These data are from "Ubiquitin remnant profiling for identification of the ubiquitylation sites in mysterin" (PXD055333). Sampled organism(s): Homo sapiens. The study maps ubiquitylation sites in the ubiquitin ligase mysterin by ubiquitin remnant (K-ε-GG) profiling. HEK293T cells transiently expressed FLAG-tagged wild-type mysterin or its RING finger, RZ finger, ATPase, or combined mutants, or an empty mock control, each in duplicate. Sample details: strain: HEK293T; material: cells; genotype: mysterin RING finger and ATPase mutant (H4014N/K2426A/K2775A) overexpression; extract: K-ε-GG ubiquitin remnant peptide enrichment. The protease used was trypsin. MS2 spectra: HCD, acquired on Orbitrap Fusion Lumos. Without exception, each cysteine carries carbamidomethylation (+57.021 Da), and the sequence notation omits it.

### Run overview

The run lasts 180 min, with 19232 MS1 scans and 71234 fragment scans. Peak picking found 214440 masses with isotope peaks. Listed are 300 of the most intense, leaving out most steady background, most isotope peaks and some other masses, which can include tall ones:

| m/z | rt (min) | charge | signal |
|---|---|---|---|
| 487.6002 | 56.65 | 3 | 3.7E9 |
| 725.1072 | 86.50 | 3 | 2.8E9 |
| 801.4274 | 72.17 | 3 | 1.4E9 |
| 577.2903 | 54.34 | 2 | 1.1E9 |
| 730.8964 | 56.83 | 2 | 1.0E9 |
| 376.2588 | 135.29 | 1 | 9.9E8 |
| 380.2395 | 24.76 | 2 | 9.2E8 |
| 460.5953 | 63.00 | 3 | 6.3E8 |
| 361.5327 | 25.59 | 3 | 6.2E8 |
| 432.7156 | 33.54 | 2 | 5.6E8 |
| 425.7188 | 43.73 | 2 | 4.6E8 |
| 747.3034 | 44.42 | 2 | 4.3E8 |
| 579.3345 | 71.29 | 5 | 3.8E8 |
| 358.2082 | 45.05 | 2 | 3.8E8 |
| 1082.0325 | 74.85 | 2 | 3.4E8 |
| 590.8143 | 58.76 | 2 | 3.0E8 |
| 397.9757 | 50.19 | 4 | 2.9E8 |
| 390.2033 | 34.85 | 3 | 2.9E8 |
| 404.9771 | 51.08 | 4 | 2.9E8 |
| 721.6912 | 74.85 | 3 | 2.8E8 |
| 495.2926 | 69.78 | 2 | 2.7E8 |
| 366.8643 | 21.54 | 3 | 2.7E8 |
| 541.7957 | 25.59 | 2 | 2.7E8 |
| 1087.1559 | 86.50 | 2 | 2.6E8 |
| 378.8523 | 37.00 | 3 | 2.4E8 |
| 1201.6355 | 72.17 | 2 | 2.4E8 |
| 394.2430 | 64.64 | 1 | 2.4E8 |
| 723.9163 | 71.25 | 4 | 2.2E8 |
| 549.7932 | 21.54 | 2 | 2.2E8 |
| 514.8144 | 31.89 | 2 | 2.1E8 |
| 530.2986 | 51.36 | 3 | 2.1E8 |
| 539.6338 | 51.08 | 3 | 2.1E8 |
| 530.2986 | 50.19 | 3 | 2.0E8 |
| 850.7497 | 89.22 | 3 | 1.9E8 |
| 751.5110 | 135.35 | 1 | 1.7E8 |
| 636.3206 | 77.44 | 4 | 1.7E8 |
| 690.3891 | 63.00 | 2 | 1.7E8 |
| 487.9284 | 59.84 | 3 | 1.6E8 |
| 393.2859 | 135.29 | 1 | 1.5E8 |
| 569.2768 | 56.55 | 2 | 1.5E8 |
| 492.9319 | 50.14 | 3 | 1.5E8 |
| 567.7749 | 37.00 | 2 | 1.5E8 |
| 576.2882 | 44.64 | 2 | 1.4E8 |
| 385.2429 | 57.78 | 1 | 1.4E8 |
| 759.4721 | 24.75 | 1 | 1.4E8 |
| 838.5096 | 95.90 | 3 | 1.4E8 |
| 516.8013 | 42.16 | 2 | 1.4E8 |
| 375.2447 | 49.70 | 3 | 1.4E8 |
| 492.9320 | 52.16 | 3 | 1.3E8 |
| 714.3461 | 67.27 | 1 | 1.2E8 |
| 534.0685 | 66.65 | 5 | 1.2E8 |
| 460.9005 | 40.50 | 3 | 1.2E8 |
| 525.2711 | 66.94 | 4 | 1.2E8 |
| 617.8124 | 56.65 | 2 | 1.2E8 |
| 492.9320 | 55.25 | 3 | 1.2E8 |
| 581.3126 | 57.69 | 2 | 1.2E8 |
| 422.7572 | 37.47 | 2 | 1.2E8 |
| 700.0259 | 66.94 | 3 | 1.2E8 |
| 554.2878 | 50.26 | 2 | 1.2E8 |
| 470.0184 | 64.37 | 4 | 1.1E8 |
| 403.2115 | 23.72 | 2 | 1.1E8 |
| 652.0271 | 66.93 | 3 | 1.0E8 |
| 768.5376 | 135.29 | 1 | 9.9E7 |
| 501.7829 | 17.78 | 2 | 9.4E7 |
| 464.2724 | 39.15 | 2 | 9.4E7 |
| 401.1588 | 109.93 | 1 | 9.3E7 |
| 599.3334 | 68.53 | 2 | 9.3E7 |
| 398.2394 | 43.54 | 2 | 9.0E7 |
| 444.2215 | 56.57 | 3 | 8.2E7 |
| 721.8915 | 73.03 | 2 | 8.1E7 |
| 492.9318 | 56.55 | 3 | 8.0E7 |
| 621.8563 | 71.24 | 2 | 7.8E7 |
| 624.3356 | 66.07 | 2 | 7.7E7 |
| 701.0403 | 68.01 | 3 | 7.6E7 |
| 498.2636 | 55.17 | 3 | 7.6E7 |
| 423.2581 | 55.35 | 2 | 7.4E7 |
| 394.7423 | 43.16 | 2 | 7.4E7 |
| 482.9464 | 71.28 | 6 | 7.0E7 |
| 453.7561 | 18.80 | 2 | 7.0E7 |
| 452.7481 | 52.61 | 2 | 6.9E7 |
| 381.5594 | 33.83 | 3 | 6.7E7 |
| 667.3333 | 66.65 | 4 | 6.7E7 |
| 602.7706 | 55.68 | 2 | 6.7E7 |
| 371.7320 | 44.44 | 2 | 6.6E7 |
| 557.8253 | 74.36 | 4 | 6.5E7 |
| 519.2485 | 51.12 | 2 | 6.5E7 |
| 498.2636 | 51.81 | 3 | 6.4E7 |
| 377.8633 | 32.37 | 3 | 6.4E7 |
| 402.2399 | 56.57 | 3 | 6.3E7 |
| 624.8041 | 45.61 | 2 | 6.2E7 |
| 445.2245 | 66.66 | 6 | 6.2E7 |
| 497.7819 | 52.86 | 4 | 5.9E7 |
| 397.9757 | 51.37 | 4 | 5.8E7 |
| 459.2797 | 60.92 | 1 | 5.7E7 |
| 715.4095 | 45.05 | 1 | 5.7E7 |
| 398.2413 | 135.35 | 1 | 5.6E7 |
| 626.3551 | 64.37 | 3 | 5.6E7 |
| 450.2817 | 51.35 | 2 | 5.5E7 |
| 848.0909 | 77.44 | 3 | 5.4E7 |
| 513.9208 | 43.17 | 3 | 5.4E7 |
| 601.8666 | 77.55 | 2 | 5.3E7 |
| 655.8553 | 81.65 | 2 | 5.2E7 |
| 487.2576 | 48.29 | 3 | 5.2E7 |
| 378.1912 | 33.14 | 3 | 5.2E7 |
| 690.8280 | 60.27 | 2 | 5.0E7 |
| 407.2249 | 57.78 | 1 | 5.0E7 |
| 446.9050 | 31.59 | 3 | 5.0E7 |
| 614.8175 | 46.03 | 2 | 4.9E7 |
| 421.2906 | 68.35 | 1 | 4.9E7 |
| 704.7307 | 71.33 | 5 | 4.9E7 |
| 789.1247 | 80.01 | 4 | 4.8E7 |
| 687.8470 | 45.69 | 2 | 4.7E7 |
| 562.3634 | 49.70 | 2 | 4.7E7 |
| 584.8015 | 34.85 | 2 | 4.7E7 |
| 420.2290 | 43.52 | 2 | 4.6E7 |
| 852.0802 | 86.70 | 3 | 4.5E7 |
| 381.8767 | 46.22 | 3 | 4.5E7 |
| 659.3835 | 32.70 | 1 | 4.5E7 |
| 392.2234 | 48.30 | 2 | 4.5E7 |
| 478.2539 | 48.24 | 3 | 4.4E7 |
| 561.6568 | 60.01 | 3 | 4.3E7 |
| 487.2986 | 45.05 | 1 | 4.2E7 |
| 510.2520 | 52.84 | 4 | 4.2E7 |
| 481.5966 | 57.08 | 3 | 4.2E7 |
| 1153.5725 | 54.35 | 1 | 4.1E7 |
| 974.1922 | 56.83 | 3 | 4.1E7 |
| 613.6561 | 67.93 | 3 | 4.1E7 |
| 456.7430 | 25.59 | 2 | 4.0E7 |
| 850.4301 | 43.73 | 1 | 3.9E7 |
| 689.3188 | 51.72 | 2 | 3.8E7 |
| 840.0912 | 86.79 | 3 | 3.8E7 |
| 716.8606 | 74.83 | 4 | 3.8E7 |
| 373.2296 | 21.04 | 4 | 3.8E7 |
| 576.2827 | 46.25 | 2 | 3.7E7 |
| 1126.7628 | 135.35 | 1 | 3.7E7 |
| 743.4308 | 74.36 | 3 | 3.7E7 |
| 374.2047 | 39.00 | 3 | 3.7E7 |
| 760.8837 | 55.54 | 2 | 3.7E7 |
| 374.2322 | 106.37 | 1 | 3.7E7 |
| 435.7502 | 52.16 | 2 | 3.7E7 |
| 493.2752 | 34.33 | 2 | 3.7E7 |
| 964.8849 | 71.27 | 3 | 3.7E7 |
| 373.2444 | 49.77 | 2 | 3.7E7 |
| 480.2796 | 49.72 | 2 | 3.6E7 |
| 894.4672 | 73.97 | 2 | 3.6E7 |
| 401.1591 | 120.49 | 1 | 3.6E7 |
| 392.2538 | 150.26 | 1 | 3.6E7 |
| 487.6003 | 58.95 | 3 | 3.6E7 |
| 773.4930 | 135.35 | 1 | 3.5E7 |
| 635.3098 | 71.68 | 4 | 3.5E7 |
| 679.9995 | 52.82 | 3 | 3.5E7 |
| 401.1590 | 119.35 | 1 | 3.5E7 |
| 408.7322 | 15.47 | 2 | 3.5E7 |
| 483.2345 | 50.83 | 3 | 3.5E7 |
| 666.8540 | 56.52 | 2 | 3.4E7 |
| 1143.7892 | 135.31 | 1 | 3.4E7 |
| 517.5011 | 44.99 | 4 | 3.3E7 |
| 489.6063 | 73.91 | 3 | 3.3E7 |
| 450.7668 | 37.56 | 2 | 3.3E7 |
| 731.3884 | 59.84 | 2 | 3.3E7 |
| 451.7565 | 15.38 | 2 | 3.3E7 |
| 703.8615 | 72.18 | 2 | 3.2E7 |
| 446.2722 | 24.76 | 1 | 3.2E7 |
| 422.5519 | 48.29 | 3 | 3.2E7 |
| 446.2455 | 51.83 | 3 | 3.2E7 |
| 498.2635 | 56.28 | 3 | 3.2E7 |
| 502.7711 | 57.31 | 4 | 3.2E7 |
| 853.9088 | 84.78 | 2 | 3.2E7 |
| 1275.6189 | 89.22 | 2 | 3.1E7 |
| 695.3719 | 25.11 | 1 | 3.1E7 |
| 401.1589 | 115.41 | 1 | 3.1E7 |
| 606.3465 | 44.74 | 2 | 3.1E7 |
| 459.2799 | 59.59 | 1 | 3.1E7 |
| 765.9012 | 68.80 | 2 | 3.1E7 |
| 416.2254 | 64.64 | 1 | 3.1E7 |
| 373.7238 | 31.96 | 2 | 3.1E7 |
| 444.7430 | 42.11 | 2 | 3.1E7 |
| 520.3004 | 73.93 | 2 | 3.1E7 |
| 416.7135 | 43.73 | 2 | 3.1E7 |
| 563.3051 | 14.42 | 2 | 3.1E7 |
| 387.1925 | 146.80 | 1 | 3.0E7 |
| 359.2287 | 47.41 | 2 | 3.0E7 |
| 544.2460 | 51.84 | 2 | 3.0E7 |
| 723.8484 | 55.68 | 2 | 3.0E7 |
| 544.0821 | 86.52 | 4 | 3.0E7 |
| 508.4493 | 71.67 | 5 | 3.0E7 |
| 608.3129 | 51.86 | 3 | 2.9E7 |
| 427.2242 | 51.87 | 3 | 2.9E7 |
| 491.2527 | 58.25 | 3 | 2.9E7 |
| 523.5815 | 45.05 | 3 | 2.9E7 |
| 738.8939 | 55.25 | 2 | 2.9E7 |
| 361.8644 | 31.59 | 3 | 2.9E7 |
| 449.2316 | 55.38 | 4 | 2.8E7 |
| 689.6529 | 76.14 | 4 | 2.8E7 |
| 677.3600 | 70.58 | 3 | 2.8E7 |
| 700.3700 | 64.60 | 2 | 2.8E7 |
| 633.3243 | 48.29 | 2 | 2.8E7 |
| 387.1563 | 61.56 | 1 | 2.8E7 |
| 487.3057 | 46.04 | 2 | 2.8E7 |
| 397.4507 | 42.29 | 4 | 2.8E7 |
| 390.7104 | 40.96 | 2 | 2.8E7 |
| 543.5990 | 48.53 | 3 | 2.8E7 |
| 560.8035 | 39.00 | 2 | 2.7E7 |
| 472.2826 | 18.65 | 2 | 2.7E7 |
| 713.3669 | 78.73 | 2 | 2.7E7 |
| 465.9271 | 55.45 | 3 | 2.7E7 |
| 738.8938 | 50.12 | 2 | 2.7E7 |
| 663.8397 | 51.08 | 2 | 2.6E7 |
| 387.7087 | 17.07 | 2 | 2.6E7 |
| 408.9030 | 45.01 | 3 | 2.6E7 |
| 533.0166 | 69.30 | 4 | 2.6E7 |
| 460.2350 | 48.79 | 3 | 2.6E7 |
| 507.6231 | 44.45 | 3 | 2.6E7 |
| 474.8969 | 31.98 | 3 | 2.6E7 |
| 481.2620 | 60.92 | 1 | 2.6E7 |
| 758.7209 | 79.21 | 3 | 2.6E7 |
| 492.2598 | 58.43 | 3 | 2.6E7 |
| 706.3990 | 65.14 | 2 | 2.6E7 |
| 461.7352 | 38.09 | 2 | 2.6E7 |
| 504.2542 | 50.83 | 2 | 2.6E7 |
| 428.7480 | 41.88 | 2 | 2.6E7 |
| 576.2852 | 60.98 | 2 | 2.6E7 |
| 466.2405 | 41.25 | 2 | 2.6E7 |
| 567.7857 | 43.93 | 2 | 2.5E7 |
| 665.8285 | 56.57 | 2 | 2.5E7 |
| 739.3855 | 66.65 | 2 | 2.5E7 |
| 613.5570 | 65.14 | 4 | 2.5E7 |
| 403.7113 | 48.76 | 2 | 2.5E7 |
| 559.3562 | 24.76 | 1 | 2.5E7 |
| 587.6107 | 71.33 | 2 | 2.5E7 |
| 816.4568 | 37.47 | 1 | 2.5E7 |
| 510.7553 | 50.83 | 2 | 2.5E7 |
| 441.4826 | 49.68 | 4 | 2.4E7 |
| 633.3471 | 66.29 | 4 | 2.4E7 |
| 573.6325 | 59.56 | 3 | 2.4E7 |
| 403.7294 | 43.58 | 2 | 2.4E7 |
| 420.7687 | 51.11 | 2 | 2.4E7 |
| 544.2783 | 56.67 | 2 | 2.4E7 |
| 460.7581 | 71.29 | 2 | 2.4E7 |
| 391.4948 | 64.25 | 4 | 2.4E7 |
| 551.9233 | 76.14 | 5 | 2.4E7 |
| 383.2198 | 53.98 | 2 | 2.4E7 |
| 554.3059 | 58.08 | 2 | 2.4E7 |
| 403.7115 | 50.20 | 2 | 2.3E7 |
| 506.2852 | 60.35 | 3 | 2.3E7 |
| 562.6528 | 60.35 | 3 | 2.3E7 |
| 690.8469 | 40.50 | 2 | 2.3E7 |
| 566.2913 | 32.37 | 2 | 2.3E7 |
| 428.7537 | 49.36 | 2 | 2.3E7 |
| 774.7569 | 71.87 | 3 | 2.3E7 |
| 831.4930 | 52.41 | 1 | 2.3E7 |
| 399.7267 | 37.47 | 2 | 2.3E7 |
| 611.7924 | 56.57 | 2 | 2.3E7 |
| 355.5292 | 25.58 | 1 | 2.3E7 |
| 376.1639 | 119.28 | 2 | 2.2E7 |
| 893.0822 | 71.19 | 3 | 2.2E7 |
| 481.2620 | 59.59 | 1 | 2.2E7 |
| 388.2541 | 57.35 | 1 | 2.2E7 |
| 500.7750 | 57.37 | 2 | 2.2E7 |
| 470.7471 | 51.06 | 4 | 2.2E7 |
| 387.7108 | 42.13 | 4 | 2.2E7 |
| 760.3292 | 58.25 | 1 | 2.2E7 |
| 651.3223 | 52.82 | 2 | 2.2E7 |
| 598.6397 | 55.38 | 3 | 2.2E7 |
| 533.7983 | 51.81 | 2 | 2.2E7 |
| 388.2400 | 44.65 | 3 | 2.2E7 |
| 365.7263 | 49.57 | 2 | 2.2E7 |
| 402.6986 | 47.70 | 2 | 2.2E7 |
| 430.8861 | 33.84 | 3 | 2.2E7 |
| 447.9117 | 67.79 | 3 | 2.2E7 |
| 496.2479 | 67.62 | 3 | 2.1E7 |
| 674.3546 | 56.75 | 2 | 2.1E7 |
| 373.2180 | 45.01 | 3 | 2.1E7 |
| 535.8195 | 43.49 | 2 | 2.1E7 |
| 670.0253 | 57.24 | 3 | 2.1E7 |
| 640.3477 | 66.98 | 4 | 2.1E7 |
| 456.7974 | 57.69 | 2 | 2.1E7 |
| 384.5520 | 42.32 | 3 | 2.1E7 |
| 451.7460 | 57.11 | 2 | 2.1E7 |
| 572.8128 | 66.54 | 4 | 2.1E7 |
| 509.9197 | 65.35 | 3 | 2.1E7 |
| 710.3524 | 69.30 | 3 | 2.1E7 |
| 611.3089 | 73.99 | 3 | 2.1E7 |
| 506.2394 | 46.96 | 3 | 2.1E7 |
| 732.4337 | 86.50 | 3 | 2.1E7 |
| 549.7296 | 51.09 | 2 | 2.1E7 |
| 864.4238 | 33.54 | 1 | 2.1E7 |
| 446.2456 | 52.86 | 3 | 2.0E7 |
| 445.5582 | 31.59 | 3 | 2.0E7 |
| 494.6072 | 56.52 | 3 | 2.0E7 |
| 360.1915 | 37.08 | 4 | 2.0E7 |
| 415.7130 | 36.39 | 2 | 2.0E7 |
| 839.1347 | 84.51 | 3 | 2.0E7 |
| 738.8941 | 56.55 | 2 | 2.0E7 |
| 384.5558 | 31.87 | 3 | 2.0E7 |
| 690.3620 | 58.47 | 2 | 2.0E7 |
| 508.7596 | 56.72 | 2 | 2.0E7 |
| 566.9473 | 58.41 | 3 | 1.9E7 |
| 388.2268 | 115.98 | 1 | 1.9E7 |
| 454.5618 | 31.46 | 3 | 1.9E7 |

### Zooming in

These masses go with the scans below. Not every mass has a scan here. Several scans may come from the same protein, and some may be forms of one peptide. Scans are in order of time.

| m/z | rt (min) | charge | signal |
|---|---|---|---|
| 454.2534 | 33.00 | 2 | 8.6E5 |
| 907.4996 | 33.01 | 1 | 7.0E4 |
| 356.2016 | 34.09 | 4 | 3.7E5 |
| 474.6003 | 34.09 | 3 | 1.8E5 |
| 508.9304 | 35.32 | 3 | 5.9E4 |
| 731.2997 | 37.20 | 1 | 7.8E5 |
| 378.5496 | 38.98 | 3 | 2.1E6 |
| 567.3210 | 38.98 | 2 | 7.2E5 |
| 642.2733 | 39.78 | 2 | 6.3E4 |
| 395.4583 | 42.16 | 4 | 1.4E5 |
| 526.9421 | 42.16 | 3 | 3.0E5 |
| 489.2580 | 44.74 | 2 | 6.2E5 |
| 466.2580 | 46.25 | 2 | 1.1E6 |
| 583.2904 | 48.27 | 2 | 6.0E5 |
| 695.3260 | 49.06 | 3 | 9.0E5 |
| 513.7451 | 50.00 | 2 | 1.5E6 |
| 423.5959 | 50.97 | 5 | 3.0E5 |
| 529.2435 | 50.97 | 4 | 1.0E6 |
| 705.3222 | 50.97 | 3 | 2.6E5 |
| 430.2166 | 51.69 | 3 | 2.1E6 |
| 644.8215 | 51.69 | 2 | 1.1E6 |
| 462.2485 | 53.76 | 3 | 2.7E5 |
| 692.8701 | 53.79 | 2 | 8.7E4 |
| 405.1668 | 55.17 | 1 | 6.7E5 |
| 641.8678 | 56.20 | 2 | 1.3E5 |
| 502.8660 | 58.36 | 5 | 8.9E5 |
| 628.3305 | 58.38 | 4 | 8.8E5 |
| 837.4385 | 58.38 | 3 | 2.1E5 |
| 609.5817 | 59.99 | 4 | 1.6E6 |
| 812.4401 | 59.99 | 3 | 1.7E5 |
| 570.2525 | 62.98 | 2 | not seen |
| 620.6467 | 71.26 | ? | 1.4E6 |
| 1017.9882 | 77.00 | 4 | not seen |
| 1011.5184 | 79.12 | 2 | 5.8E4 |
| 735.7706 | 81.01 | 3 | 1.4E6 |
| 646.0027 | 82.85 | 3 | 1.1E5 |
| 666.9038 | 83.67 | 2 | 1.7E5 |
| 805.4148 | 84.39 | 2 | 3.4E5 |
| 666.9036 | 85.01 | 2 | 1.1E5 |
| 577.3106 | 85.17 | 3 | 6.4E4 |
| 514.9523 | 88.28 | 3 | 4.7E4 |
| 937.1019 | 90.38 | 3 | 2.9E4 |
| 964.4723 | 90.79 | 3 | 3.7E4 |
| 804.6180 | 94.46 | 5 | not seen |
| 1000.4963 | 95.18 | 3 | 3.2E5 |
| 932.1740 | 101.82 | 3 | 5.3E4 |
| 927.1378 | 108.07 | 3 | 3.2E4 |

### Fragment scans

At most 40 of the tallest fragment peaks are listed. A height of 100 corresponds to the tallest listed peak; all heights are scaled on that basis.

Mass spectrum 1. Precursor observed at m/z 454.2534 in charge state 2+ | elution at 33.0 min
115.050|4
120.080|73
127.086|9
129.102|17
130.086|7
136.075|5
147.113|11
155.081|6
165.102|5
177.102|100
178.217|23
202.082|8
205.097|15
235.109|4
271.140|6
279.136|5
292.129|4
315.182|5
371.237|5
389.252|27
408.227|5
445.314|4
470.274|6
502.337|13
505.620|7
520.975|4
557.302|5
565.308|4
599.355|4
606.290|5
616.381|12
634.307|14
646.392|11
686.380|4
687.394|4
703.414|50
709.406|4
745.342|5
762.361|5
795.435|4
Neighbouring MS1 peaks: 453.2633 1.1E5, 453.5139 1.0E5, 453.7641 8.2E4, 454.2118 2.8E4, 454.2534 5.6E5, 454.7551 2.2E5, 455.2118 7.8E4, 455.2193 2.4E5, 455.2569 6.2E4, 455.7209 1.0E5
Best candidate: GFSNLK[GG]K, 0.99
From: C-1-tetrahydrofolate synthase, cytoplasmic (MTHFD1, P11586)
Labelled peaks: F immonium at 120.080, y1-H2O+ at 129.102, y1-NH3+ at 130.086, y1+ at 147.113, a2+ at 177.102, internal SN at 202.082, b2+ at 205.097, internal FS at 235.109, b3+ at 292.129, y2+ at 389.252, internal NLK[GG] at 470.274, y3+ at 502.337, y4-NH3+ at 599.355, y4+ at 616.381, y5-NH3+ at 686.380, y5+ at 703.414

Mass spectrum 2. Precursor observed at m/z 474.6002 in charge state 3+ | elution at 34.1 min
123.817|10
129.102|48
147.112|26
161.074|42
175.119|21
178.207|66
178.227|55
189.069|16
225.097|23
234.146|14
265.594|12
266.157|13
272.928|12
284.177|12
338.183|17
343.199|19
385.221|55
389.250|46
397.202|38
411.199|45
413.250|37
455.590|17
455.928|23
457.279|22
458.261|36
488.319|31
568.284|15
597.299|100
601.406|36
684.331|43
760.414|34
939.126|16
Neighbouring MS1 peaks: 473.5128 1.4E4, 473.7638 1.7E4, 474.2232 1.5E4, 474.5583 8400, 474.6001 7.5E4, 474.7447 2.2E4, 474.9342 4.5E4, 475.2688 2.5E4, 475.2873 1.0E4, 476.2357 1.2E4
Best candidate: LRDPDSHIVK[GG]K, 0.98
From: KIF-binding protein (KIFBP, Q96EK5)
Labelled peaks: y1-H2O+ at 129.102, y1+ at 147.112, internal SH at 225.097, internal SHI at 338.183, b3+ at 385.221, y2+ at 389.250, b7++ at 411.199, y6++ at 413.250, y3+ at 488.319, b5+ at 597.299, y4+ at 601.406, b6+ at 684.331

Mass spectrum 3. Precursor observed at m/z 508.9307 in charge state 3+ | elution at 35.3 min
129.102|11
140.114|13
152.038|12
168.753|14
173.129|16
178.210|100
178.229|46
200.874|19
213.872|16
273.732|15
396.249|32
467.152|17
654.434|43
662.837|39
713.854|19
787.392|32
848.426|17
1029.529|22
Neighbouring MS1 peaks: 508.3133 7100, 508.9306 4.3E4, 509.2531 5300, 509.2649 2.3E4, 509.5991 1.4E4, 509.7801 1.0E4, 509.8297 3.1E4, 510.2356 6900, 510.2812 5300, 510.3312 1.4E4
Best candidate: no reliable match

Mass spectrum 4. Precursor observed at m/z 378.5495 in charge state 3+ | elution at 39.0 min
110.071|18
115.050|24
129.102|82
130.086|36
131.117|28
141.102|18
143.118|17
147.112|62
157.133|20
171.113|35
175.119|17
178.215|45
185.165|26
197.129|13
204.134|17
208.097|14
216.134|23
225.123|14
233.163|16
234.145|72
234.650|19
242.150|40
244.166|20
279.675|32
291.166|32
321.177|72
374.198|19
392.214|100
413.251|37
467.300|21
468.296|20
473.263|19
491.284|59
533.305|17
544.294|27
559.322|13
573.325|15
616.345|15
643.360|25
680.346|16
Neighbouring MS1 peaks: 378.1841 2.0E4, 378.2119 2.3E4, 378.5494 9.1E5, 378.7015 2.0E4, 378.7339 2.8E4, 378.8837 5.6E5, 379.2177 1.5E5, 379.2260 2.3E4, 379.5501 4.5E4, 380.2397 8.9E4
Best candidate: LGK[GG]MVVASSK, 0.99
From: C-1-tetrahydrofolate synthase, cytoplasmic (MTHFD1, P11586)
Labelled peaks: y1-H2O+ at 129.102, y1-NH3+ at 130.086, a2+ at 143.118, y1+ at 147.112, b2+ at 171.113, y2-H2O+ at 216.134, y2+ at 234.145, y3+ at 321.177, y4+ at 392.214, b3+ at 413.251, y5+ at 491.284, b4+ at 544.294, y6-NH3+ at 573.325, b5+ at 643.360

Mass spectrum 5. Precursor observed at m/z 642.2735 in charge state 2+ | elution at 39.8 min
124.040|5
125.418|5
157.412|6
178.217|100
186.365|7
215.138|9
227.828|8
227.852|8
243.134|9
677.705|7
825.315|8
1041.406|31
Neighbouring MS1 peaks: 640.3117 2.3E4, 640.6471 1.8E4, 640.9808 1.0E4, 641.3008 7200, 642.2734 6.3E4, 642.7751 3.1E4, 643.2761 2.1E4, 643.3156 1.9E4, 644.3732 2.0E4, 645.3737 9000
Best candidate: LESENDEYER, 0.60 / another sequence or form, 0.40
From: Pre-mRNA-processing factor 6 (PRPF6, O94906), if the peptide is right
Labelled peaks: a2+ at 215.138, b2+ at 243.134, y8+ at 1041.406

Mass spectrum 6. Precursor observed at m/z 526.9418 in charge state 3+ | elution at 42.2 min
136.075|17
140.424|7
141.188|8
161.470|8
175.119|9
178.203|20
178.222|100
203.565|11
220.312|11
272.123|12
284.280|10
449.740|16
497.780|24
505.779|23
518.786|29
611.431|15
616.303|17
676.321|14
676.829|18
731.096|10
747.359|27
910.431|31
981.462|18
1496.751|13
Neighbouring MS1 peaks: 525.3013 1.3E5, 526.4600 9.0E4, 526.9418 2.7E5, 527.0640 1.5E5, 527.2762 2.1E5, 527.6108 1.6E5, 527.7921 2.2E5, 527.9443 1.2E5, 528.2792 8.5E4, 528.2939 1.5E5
Best candidate: KVVGDVAYDEAKER, 0.90
From: C-1-tetrahydrofolate synthase, cytoplasmic (MTHFD1, P11586)
Labelled peaks: Y immonium at 136.075, y1+ at 175.119, internal VGD at 272.123, y12++ at 676.321, y12++ 13C at 676.829, y6+ at 747.359, y7+ at 910.431, y8+ at 981.462

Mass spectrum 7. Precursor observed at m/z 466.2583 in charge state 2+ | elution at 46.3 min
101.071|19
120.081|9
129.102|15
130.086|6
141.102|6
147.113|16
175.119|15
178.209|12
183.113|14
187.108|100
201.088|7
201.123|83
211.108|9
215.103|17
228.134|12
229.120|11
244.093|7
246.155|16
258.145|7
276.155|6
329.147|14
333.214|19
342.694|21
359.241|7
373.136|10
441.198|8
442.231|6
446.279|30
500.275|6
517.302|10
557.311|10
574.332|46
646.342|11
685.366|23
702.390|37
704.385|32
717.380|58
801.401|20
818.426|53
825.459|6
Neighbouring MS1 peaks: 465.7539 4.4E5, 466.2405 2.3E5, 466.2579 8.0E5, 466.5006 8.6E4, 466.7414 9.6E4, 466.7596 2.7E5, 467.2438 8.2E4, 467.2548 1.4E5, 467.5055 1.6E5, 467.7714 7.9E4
Best candidate: INEEISVK, 0.98
From: Heterogeneous nuclear ribonucleoprotein U-like protein 1 (HNRNPUL1, Q9BUJ2)
Labelled peaks: y1-H2O+ at 129.102, y1-NH3+ at 130.086, y1+ at 147.113, b2-NH3+ at 211.108, b2+ at 228.134, y3+ at 333.214, internal NEE at 373.136, y6+ at 704.385, y7-NH3+ at 801.401, y7+ at 818.426

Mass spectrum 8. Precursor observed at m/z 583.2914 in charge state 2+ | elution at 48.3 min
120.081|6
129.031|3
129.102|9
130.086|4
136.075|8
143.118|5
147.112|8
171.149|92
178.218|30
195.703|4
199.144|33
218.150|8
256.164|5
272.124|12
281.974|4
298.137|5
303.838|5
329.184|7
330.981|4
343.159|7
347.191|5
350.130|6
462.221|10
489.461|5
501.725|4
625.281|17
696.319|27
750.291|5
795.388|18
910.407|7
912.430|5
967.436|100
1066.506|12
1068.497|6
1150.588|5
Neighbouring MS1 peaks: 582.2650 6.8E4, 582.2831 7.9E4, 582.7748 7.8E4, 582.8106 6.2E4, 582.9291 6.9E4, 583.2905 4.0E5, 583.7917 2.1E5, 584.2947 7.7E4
Best candidate: VVGDVAYDEAK, 0.99
From: C-1-tetrahydrofolate synthase, cytoplasmic (MTHFD1, P11586)
Labelled peaks: y1-H2O+ at 129.102, y1-NH3+ at 130.086, Y immonium at 136.075, y1+ at 147.112, a2+ at 171.149, b2+ at 199.144, y2+ at 218.150, b3+ at 256.164, internal VGD at 272.124, y3-H2O+ at 329.184, internal GDVA at 343.159, y3+ at 347.191, y4+ at 462.221, y5+ at 625.281, y6+ at 696.319, y7+ at 795.388, y8+ at 910.407, y9+ at 967.436, y10+ at 1066.506

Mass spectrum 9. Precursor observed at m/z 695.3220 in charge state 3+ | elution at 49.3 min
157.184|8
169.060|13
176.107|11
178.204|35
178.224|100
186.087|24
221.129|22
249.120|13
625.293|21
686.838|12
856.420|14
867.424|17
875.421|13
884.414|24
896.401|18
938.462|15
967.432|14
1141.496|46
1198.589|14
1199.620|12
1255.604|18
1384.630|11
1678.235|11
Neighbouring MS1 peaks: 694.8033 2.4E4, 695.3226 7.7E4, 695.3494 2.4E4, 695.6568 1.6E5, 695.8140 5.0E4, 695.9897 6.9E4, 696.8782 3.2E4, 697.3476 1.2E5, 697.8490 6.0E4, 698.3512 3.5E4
Best candidate: GQMGPTEQGPYAK[GG]TYEGR, 0.90
From: Chloride channel CLIC-like protein 1 (CLCC1, Q96S66)
Labelled peaks: b2-NH3+ at 169.060, b2+ at 186.087, y5+ at 625.293, y6+ at 867.424, y15-H2O++ at 875.421, y15++ at 884.414, y7+ at 938.462, y9+ at 1198.589, y10+ at 1255.604

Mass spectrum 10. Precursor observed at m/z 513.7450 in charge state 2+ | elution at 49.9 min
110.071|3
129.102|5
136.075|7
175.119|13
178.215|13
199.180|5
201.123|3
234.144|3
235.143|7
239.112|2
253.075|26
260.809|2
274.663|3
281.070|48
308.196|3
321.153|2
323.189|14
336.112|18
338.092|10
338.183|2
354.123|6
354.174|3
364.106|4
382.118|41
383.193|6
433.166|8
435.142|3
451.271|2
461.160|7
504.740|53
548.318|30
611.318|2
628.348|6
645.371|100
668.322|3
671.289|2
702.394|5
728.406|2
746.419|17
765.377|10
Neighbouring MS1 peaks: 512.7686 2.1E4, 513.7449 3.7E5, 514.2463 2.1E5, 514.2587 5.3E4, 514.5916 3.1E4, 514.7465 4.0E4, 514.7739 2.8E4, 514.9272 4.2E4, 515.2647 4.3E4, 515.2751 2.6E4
Best candidate: no confident match

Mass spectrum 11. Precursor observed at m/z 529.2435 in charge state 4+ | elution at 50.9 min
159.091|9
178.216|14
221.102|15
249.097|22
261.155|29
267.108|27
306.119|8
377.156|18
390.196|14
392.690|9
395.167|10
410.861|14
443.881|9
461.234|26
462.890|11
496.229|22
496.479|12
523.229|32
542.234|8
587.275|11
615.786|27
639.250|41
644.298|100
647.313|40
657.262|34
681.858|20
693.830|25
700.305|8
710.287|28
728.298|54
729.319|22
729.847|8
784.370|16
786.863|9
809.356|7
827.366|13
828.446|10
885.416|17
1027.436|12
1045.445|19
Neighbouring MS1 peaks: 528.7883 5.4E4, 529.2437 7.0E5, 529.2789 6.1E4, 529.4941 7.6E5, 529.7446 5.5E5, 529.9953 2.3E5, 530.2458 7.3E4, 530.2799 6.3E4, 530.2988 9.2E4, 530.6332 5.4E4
Best candidate: EHGAFDAVK[GG]CTHWAEGGK, 0.99
From: C-1-tetrahydrofolate synthase, cytoplasmic (MTHFD1, P11586)
Labelled peaks: W immonium at 159.091, b2-H2O+ at 249.097, y3+ at 261.155, b2+ at 267.108, b3-H2O+ at 306.119, b4-H2O+ at 377.156, y4+ at 390.196, y7++ at 392.690, b4+ at 395.167, y5+ at 461.234, y11+++ at 462.890, internal THWA at 496.229, y9++ at 523.229, b5+ at 542.234, b6-H2O+ at 639.250, y10++ at 644.298, y6+ at 647.313, b6+ at 657.262, y11++ at 693.830, a7+ at 700.305, b7-H2O+ at 710.287, b7+ at 728.298, y7+ at 784.370, y13++ at 786.863, b8-H2O+ at 809.356, b8+ at 827.366, y8+ at 885.416, y9-H2O+ at 1027.436, y9+ at 1045.445

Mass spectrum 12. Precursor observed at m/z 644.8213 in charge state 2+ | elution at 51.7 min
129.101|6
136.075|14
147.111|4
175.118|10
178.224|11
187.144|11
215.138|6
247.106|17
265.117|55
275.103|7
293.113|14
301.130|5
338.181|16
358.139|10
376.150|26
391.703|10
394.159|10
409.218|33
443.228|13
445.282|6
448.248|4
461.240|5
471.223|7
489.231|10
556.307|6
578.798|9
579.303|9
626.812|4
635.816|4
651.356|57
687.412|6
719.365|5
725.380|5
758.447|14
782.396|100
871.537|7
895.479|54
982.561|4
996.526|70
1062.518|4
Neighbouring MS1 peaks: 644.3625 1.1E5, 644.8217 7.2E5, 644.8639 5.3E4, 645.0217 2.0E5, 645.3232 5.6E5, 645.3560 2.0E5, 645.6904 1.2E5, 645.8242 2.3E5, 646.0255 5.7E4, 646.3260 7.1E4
Best candidate: EYTLMK[GG]AYR, 0.99
From: Claudin domain-containing protein 1 (CLDND1, Q9NY35)
Labelled peaks: Y immonium at 136.075, y1+ at 175.118, internal TL-CO at 187.144, internal TL at 215.138, a2+ at 265.117, b2-H2O+ at 275.103, b2+ at 293.113, y2+ at 338.181, b3-H2O+ at 376.150, y5++ at 391.703, b3+ at 394.159, y3+ at 409.218, y6++ at 448.248, b4-H2O+ at 489.231, parent-H2O++ at 635.816, y4+ at 651.356, y5+ at 782.396, y6+ at 895.479, y7+ at 996.526

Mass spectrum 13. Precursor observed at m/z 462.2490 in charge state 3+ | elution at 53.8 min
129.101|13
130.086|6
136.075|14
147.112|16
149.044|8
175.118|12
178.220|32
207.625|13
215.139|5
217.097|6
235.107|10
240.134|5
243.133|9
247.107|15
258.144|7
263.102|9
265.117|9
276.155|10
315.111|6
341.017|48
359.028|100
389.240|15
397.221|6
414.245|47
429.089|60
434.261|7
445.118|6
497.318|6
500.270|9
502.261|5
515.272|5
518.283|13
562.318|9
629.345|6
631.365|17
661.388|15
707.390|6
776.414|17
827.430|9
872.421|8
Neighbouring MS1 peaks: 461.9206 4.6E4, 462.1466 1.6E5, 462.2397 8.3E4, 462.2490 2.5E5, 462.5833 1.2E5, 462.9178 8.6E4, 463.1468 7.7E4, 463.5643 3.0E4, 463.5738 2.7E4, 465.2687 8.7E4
Best candidate: SK[GG]WLAGDVPAAR, 0.90
From: Pre-mRNA-processing factor 6 (PRPF6, O94906)
Labelled peaks: y1+ at 175.118, y4++ at 207.625, y4-NH3+ at 397.221, y4+ at 414.245, b7+ at 872.421

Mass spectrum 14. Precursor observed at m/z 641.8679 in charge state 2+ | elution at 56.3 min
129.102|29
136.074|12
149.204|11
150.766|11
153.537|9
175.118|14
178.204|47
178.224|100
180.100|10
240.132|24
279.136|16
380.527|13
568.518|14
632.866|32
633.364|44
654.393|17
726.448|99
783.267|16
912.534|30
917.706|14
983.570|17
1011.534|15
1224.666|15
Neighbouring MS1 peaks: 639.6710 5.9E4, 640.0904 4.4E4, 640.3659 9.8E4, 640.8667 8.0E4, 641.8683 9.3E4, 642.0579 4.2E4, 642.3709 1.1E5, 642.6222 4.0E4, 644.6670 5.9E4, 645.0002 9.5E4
Best candidate: not identified

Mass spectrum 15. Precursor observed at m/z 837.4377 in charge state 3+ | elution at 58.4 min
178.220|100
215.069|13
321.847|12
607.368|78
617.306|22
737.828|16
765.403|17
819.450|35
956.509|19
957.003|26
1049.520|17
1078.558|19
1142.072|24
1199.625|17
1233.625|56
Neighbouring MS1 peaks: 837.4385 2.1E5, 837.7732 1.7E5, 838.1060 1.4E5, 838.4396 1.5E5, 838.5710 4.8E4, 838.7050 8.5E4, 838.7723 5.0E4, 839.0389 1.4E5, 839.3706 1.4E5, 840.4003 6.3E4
Best candidate: INEEISVK[GG]HLPSTEPDPHVVR, 0.90
From: Heterogeneous nuclear ribonucleoprotein U-like protein 1 (HNRNPUL1, Q9BUJ2)
Labelled peaks: y5+ at 607.368, y11++ at 617.306, y7+ at 819.450, y16++ at 956.509, y16++ 13C at 957.003, y9+ at 1049.520, y19++ at 1142.072, y11+ at 1233.625

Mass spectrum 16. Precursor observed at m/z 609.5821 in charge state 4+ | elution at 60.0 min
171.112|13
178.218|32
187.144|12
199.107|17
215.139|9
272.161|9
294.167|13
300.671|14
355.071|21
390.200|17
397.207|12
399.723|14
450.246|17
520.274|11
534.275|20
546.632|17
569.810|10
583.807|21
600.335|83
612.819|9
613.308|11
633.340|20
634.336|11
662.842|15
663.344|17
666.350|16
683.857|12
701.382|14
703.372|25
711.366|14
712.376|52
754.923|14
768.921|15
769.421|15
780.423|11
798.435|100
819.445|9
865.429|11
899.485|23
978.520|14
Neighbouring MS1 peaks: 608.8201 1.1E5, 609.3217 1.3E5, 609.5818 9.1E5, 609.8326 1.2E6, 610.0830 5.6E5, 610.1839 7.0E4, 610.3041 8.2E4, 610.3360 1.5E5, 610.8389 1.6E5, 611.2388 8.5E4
Best candidate: HRPDGK[GG]YVVVTGITPTPLGEGK, 0.99
From: C-1-tetrahydrofolate synthase, cytoplasmic (MTHFD1, P11586)
Labelled peaks: internal GI at 171.112, internal IT-CO at 187.144, internal TP at 199.107, internal IT at 215.139, internal TGI at 272.161, b2+ at 294.167, y6++ at 300.671, y4+ at 390.200, internal TPTP at 397.207, y8++ at 399.723, y9++ at 450.246, b8++ at 534.275, b14+++ at 546.632, b9++ at 583.807, y6+ at 600.335, b10++ at 633.340, b11++ at 683.857, y7+ at 701.382, b12-H2O++ at 703.372, b12++ at 712.376, b13++ at 768.921, b13++ 13C at 769.421, y8-H2O+ at 780.423, y8+ at 798.435, b14++ at 819.445, y9+ at 899.485

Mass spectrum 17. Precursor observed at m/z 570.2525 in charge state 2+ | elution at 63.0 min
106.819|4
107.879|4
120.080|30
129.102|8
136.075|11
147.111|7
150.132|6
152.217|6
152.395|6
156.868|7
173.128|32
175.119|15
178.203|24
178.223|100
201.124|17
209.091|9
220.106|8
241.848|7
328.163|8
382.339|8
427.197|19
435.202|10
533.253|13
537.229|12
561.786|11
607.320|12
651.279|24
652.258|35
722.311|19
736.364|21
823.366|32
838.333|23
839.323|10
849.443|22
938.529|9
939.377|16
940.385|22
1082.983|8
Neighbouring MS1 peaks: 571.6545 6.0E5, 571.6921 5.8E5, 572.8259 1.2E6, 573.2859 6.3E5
Best candidate: unknown

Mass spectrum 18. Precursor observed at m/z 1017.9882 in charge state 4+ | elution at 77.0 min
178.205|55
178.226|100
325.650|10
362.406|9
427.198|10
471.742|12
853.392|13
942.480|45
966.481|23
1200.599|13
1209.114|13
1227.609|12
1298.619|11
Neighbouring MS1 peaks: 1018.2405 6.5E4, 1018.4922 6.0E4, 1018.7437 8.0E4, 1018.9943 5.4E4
Best candidate: HCLSAANVIFGQTGK[GG]ISATEDTPEAEGEVPELYHQR, 0.60 / another sequence or form, 0.40
From: KIF-binding protein (KIFBP, Q96EK5), if the peptide is right
Labelled peaks: b8++ at 427.198, y7++ at 471.742, b8+ at 853.392, y7+ at 942.480, b9+ at 966.481, y10+ at 1227.609, b12+ at 1298.619

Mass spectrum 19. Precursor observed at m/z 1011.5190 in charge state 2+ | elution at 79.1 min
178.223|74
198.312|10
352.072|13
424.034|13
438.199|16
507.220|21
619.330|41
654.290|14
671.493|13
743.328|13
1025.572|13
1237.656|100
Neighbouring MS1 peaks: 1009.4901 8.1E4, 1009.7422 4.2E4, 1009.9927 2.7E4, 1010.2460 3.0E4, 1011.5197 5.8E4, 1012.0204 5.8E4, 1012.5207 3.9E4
Best candidate: [Gln->pyro-Glu]-QGAPTSFLPPEASQLKPDR, 0.60 / another sequence or form, 0.40
From: Heterogeneous nuclear ribonucleoprotein U-like protein 1 (HNRNPUL1, Q9BUJ2), if the peptide is right
Labelled peaks: b5+ at 438.199, b6-H2O+ at 507.220, y11++ at 619.330, b7-H2O+ at 654.290, y11+ at 1237.656

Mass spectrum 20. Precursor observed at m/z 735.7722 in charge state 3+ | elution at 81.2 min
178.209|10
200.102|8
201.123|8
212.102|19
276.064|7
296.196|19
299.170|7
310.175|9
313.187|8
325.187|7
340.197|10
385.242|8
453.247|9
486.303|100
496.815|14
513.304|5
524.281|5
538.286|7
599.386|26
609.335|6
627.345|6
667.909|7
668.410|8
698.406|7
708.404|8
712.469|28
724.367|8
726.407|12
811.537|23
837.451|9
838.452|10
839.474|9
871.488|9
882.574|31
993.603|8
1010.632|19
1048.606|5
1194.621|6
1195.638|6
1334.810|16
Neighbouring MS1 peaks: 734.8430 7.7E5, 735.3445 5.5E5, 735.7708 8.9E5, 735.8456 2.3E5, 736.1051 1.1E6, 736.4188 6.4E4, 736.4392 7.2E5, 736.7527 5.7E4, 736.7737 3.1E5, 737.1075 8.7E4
Best candidate: no reliable match

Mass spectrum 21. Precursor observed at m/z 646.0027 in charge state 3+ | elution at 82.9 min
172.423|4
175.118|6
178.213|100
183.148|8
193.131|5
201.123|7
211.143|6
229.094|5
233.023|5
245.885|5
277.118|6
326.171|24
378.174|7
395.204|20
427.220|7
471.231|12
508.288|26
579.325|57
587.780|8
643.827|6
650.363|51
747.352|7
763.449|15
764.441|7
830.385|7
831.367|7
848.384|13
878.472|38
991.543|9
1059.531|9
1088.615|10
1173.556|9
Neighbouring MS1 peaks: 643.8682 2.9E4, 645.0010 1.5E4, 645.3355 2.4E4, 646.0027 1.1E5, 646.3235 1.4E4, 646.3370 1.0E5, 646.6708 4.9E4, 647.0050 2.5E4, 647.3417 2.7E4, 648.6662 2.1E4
Best candidate: NNK[GG]FETPLDLAALYGR, 0.99
From: Ankyrin repeat and SAM domain-containing protein 1A (ANKS1A, Q92625)
Labelled peaks: y1+ at 175.118, internal PL-CO at 183.148, internal PL at 211.143, b2+ at 229.094, internal FE at 277.118, internal PLD at 326.171, y3-NH3+ at 378.174, y3+ at 395.204, internal TPLD at 427.220, b3+ at 471.231, y4+ at 508.288, y5+ at 579.325, b10++ at 643.827, y6+ at 650.363, b5+ at 747.352, y7+ at 763.449, b6-H2O+ at 830.385, b6-NH3+ at 831.367, b6+ at 848.384, y8+ at 878.472, y9+ at 991.543, y10+ at 1088.615, b9+ at 1173.556

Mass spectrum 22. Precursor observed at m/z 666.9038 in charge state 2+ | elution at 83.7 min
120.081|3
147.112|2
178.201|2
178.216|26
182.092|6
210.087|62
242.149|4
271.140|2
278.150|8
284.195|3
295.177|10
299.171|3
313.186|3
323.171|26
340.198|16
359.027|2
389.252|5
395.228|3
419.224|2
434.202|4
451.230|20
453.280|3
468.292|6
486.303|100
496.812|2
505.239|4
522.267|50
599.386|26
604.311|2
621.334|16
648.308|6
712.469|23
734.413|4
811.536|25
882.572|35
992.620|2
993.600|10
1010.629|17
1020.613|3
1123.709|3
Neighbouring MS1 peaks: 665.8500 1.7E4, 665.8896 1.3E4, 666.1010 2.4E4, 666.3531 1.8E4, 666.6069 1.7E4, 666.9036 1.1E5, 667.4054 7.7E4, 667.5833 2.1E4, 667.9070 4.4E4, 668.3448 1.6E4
Best candidate: AALKSKIVAEFR, 0.90
From: Regulation of nuclear pre-mRNA domain-containing protein 2 (RPRD2, Q5VT52)
Labelled peaks: F immonium at 120.081, internal IVA at 284.195, y3-NH3+ at 434.202, y3+ at 451.230, b5-H2O+ at 453.280, y4-NH3+ at 505.239, y4+ at 522.267, b6+ at 599.386, y5-NH3+ at 604.311, y5+ at 621.334, b7+ at 712.469, y6+ at 734.413, b8+ at 811.536, b9+ at 882.572, b10-H2O+ at 993.600

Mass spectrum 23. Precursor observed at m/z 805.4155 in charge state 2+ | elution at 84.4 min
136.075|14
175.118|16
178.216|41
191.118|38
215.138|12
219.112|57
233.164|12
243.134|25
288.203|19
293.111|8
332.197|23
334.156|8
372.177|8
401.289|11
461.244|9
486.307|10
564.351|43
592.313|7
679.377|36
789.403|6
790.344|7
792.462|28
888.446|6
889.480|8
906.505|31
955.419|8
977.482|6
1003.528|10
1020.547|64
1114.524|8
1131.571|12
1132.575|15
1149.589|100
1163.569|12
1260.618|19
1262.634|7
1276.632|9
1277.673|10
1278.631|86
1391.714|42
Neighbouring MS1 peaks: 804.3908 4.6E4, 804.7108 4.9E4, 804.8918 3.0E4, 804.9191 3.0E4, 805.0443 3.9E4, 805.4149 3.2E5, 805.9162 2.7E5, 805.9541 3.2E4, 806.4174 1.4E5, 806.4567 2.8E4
Best candidate: AFLEENNLDYIIR, 0.99
From: Serine/threonine-protein phosphatase 5 (PPP5C, P53041)
Labelled peaks: Y immonium at 136.075, y1+ at 175.118, a2+ at 191.118, internal LE-CO at 215.138, b2+ at 219.112, internal LE at 243.134, y2+ at 288.203, b3+ at 332.197, internal LEE at 372.177, y3+ at 401.289, b4+ at 461.244, y4+ at 564.351, y5+ at 679.377, y6+ at 792.462, y7-NH3+ at 889.480, y7+ at 906.505, y8-NH3+ at 1003.528, y8+ at 1020.547, y9-H2O+ at 1131.571, y9-H2O+ 13C at 1132.575, y9+ at 1149.589, y10-H2O+ at 1260.618, y10+ at 1278.631, y11+ at 1391.714

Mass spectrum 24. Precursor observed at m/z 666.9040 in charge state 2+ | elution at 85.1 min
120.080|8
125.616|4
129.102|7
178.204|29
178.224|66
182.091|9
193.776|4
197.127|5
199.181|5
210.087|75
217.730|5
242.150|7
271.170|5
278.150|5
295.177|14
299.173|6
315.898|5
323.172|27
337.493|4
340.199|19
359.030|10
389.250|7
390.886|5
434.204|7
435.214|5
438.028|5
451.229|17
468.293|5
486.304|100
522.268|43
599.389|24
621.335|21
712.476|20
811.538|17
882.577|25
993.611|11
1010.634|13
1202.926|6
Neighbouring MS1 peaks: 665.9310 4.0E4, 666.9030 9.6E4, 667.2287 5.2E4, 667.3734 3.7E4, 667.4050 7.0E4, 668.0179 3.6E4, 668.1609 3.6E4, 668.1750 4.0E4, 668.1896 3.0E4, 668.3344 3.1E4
Same precursor as scan 22. The peaks in common include scan 22's b6+, b7+, b8+, b9+, y3+, y4+ and y5+.
Best candidate: AALKSKIVAEFR, 0.90
From: Regulation of nuclear pre-mRNA domain-containing protein 2 (RPRD2, Q5VT52)
Labelled peaks: F immonium at 120.080, y3-NH3+ at 434.204, y3+ at 451.229, y4+ at 522.268, b6+ at 599.389, y5+ at 621.335, b7+ at 712.476, b8+ at 811.538, b9+ at 882.577, b10-H2O+ at 993.611

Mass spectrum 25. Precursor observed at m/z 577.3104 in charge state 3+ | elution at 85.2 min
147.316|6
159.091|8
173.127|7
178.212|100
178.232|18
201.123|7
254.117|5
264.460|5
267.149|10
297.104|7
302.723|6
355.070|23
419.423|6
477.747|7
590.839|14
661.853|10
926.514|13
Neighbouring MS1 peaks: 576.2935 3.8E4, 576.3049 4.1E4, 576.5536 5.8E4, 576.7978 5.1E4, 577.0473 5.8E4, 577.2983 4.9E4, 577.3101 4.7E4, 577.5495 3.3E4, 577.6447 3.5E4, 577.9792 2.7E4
Best candidate: FFLSSGLIDKVDNFK, 0.35 / another sequence or form, 0.65
From: Transmembrane protein 43 (TMEM43, Q9BTV4), if the peptide is right
Labelled peaks: a2+ at 267.149, b12++ at 661.853

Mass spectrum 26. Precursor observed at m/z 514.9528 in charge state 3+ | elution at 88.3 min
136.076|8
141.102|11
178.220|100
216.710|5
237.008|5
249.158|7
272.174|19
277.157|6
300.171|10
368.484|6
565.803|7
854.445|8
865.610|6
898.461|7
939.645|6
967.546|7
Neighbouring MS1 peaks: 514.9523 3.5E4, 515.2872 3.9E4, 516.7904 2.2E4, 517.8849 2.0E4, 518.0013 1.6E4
Best candidate: LWIYIDNILHSR, 0.90
From: Unhealthy ribosome biogenesis protein 2 homolog (URB2, Q14146)
Labelled peaks: Y immonium at 136.076, a2+ at 272.174, b2+ at 300.171, y9++ at 565.803, y7+ at 854.445, y8+ at 967.546

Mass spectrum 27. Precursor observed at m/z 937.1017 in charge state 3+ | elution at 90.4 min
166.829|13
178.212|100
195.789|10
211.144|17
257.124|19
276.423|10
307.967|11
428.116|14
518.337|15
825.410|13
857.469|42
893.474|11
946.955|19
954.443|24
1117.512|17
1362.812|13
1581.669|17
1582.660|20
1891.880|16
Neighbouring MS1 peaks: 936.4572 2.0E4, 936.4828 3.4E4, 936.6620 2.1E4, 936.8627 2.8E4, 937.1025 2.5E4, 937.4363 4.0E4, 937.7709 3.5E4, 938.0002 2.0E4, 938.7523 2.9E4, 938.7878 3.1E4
Best candidate: GAQAMQFGQPLVFDMAYENYMK[GG]R, 0.60 / another sequence or form, 0.40
From: tRNA methyltransferase 10 homolog C (TRMT10C, Q7L0Y3), if the peptide is right
Labelled peaks: b3+ at 257.124, y5+ at 825.410, y6+ at 954.443, y7+ at 1117.512, y11+ at 1581.669, y11+ 13C at 1582.660

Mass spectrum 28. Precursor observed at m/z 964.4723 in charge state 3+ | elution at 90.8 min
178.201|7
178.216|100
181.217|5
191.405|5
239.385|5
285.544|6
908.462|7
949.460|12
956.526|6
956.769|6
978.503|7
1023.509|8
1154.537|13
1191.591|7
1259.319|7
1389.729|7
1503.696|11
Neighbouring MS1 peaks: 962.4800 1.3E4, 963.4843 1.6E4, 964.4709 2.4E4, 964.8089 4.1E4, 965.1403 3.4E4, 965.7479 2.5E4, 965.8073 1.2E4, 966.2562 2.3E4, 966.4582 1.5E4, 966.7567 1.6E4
Best candidate: [Gln->pyro-Glu]-QAGVYHPNVK[GG]VVSNFMDFDETGVLK, 0.90
From: Cytosolic 5'-nucleotidase 3A (NT5C3A, Q9H0P0)
Labelled peaks: y8+ at 908.462, b9+ at 949.460, y9+ at 1023.509, y10+ at 1154.537, b10+ at 1191.591, b12+ at 1389.729

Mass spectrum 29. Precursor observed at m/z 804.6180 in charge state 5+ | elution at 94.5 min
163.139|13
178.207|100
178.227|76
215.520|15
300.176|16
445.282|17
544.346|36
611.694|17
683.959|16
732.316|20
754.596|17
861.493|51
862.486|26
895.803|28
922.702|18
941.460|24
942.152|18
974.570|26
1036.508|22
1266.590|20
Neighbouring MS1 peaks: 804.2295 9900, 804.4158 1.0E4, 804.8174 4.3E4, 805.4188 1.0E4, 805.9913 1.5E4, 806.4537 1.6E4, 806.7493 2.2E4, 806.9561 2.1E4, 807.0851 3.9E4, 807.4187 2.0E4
Best candidate: not identified

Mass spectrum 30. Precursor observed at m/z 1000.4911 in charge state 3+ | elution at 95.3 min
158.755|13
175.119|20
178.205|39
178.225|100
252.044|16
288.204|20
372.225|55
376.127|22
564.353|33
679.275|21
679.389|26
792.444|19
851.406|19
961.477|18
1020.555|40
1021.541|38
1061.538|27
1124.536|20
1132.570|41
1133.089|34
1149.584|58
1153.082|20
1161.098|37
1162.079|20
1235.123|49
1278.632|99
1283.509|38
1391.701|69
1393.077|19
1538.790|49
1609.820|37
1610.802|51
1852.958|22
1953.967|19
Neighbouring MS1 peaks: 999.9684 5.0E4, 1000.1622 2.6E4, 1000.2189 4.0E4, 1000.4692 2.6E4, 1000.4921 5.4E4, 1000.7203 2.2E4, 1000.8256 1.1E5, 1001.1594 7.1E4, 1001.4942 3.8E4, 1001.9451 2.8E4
Compared with scan 23, this peptide measures about 1389.64 Da heavier. The peaks in common include that scan's y1+, y2+, y4+, y5+, y8+, y9+, y10+ and y11+.
Best candidate: GVSCQFGPDVTK[GG]AFLEENNLDYIIR, 0.99
From: Serine/threonine-protein phosphatase 5 (PPP5C, P53041)
Labelled peaks: y1+ at 175.119, y2+ at 288.204, internal SCQ at 376.127, y4+ at 564.353, b6+ at 679.275, y5+ at 679.389, y8+ at 1020.555, y18++ at 1132.570, y9+ at 1149.584, y19++ at 1161.098, y10+ at 1278.632, y11+ at 1391.701, y12+ at 1538.790, y13+ at 1609.820

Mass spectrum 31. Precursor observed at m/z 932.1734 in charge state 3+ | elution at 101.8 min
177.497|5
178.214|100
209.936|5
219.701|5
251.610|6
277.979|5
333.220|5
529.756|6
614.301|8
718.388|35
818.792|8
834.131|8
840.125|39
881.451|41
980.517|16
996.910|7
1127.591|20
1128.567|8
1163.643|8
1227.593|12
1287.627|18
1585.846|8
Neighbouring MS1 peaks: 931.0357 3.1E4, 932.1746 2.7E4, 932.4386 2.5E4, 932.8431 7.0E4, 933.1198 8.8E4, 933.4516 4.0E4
Best candidate: unidentified
Seems to contain ions of: YFAGNLASGGAAGATSLCFVYPLDFAR (3+, m/z 932.79): y6+ at 718.388, y7+ at 881.451, y8+ at 980.517, y9+ at 1127.591, y10+ at 1287.627

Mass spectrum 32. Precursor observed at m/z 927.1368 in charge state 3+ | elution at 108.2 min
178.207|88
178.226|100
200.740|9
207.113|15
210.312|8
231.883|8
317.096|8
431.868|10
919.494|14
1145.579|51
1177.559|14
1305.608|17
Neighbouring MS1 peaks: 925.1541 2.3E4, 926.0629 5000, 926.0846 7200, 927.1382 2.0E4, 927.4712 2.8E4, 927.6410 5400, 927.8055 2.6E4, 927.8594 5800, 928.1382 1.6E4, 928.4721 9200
Best candidate: SFFGPLELVEK[GG]LCPEASDIATSVR, 0.60 / another sequence or form, 0.40
From: RUN and FYVE domain-containing protein 1 (RUFY1, Q96T51), if the peptide is right
Labelled peaks: a2+ at 207.113, y9+ at 919.494, y11+ at 1145.579, y12+ at 1305.608

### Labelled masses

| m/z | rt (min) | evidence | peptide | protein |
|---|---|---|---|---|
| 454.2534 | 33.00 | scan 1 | GFSNLK[GG]K | MTHFD1 |
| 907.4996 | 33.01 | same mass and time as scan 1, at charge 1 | GFSNLK[GG]K | MTHFD1 |
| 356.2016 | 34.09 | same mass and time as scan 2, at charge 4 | LRDPDSHIVK[GG]K | KIFBP |
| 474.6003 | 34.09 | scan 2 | LRDPDSHIVK[GG]K | KIFBP |
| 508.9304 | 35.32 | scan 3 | no label | - |
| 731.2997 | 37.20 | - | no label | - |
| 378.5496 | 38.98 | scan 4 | LGK[GG]MVVASSK | MTHFD1 |
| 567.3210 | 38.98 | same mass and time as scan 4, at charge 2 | LGK[GG]MVVASSK | MTHFD1 |
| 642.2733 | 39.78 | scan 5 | LESENDEYER (uncertain) | PRPF6, if the peptide is right |
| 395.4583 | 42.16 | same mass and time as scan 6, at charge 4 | KVVGDVAYDEAKER | MTHFD1 |
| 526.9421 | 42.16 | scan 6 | KVVGDVAYDEAKER | MTHFD1 |
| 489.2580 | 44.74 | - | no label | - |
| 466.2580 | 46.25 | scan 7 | INEEISVK | HNRNPUL1 |
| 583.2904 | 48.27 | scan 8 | VVGDVAYDEAK | MTHFD1 |
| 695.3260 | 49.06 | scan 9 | GQMGPTEQGPYAK[GG]TYEGR | CLCC1 |
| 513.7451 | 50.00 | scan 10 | no label | - |
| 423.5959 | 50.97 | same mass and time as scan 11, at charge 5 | EHGAFDAVK[GG]CTHWAEGGK | MTHFD1 |
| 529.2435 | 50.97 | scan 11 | EHGAFDAVK[GG]CTHWAEGGK | MTHFD1 |
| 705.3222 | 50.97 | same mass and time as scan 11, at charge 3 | EHGAFDAVK[GG]CTHWAEGGK | MTHFD1 |
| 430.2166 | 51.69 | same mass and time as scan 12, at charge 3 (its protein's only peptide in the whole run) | EYTLMK[GG]AYR | CLDND1 (rests on one peptide) |
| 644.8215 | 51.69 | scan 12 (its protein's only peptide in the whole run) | EYTLMK[GG]AYR | CLDND1 (rests on one peptide) |
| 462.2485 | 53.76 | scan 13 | SK[GG]WLAGDVPAAR | PRPF6 |
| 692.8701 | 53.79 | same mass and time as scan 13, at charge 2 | SK[GG]WLAGDVPAAR | PRPF6 |
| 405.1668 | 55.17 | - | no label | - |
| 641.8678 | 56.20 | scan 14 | no label | - |
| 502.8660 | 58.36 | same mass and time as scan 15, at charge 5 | INEEISVK[GG]HLPSTEPDPHVVR | HNRNPUL1 |
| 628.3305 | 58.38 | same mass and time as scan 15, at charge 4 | INEEISVK[GG]HLPSTEPDPHVVR | HNRNPUL1 |
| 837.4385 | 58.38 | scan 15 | INEEISVK[GG]HLPSTEPDPHVVR | HNRNPUL1 |
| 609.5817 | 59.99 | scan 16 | HRPDGK[GG]YVVVTGITPTPLGEGK | MTHFD1 |
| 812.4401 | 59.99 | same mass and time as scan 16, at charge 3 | HRPDGK[GG]YVVVTGITPTPLGEGK | MTHFD1 |
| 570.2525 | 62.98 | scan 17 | no label | - |
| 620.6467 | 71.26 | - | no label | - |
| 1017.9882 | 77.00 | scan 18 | HCLSAANVIFGQTGK[GG]ISATEDTPEAEGEVPELYHQR (uncertain) | KIFBP, if the peptide is right |
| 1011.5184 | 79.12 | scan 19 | [Gln->pyro-Glu]-QGAPTSFLPPEASQLKPDR (uncertain) | HNRNPUL1, if the peptide is right |
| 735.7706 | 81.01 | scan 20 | no label | - |
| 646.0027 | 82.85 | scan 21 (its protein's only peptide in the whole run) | NNK[GG]FETPLDLAALYGR | ANKS1A (rests on one peptide) |
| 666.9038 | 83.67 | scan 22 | AALKSKIVAEFR | RPRD2 |
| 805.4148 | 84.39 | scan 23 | AFLEENNLDYIIR | PPP5C |
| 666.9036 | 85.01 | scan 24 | AALKSKIVAEFR | RPRD2 |
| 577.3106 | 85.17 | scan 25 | FFLSSGLIDKVDNFK (only a guess) | TMEM43, if the peptide is right |
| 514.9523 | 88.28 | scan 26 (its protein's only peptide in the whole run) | LWIYIDNILHSR | URB2 (rests on one peptide) |
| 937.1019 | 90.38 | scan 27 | GAQAMQFGQPLVFDMAYENYMK[GG]R (uncertain) | TRMT10C, if the peptide is right |
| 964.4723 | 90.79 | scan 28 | [Gln->pyro-Glu]-QAGVYHPNVK[GG]VVSNFMDFDETGVLK | NT5C3A |
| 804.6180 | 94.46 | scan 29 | no label | - |
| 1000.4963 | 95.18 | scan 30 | GVSCQFGPDVTK[GG]AFLEENNLDYIIR | PPP5C |
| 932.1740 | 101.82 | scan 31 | no label | - |
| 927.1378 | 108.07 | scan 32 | SFFGPLELVEK[GG]LCPEASDIATSVR (uncertain) | RUFY1, if the peptide is right |

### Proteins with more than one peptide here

- Scans 1, 4, 6, 8, 11 and 16: 6 peptides of C-1-tetrahydrofolate synthase, cytoplasmic (MTHFD1, P11586). These scans cover residues 251-264, 365-386, 586-595, 734-740 and 776-793 of its 935 residues.
- Scans 7 and 15: 2 peptides of Heterogeneous nuclear ribonucleoprotein U-like protein 1 (HNRNPUL1, Q9BUJ2). These scans cover residues 263-283 of its 856 residues. Scan 19 may belong here too.
- Scans 23 and 30: 2 peptides of Serine/threonine-protein phosphatase 5 (PPP5C, P53041). These scans cover residues 401-425 of its 499 residues.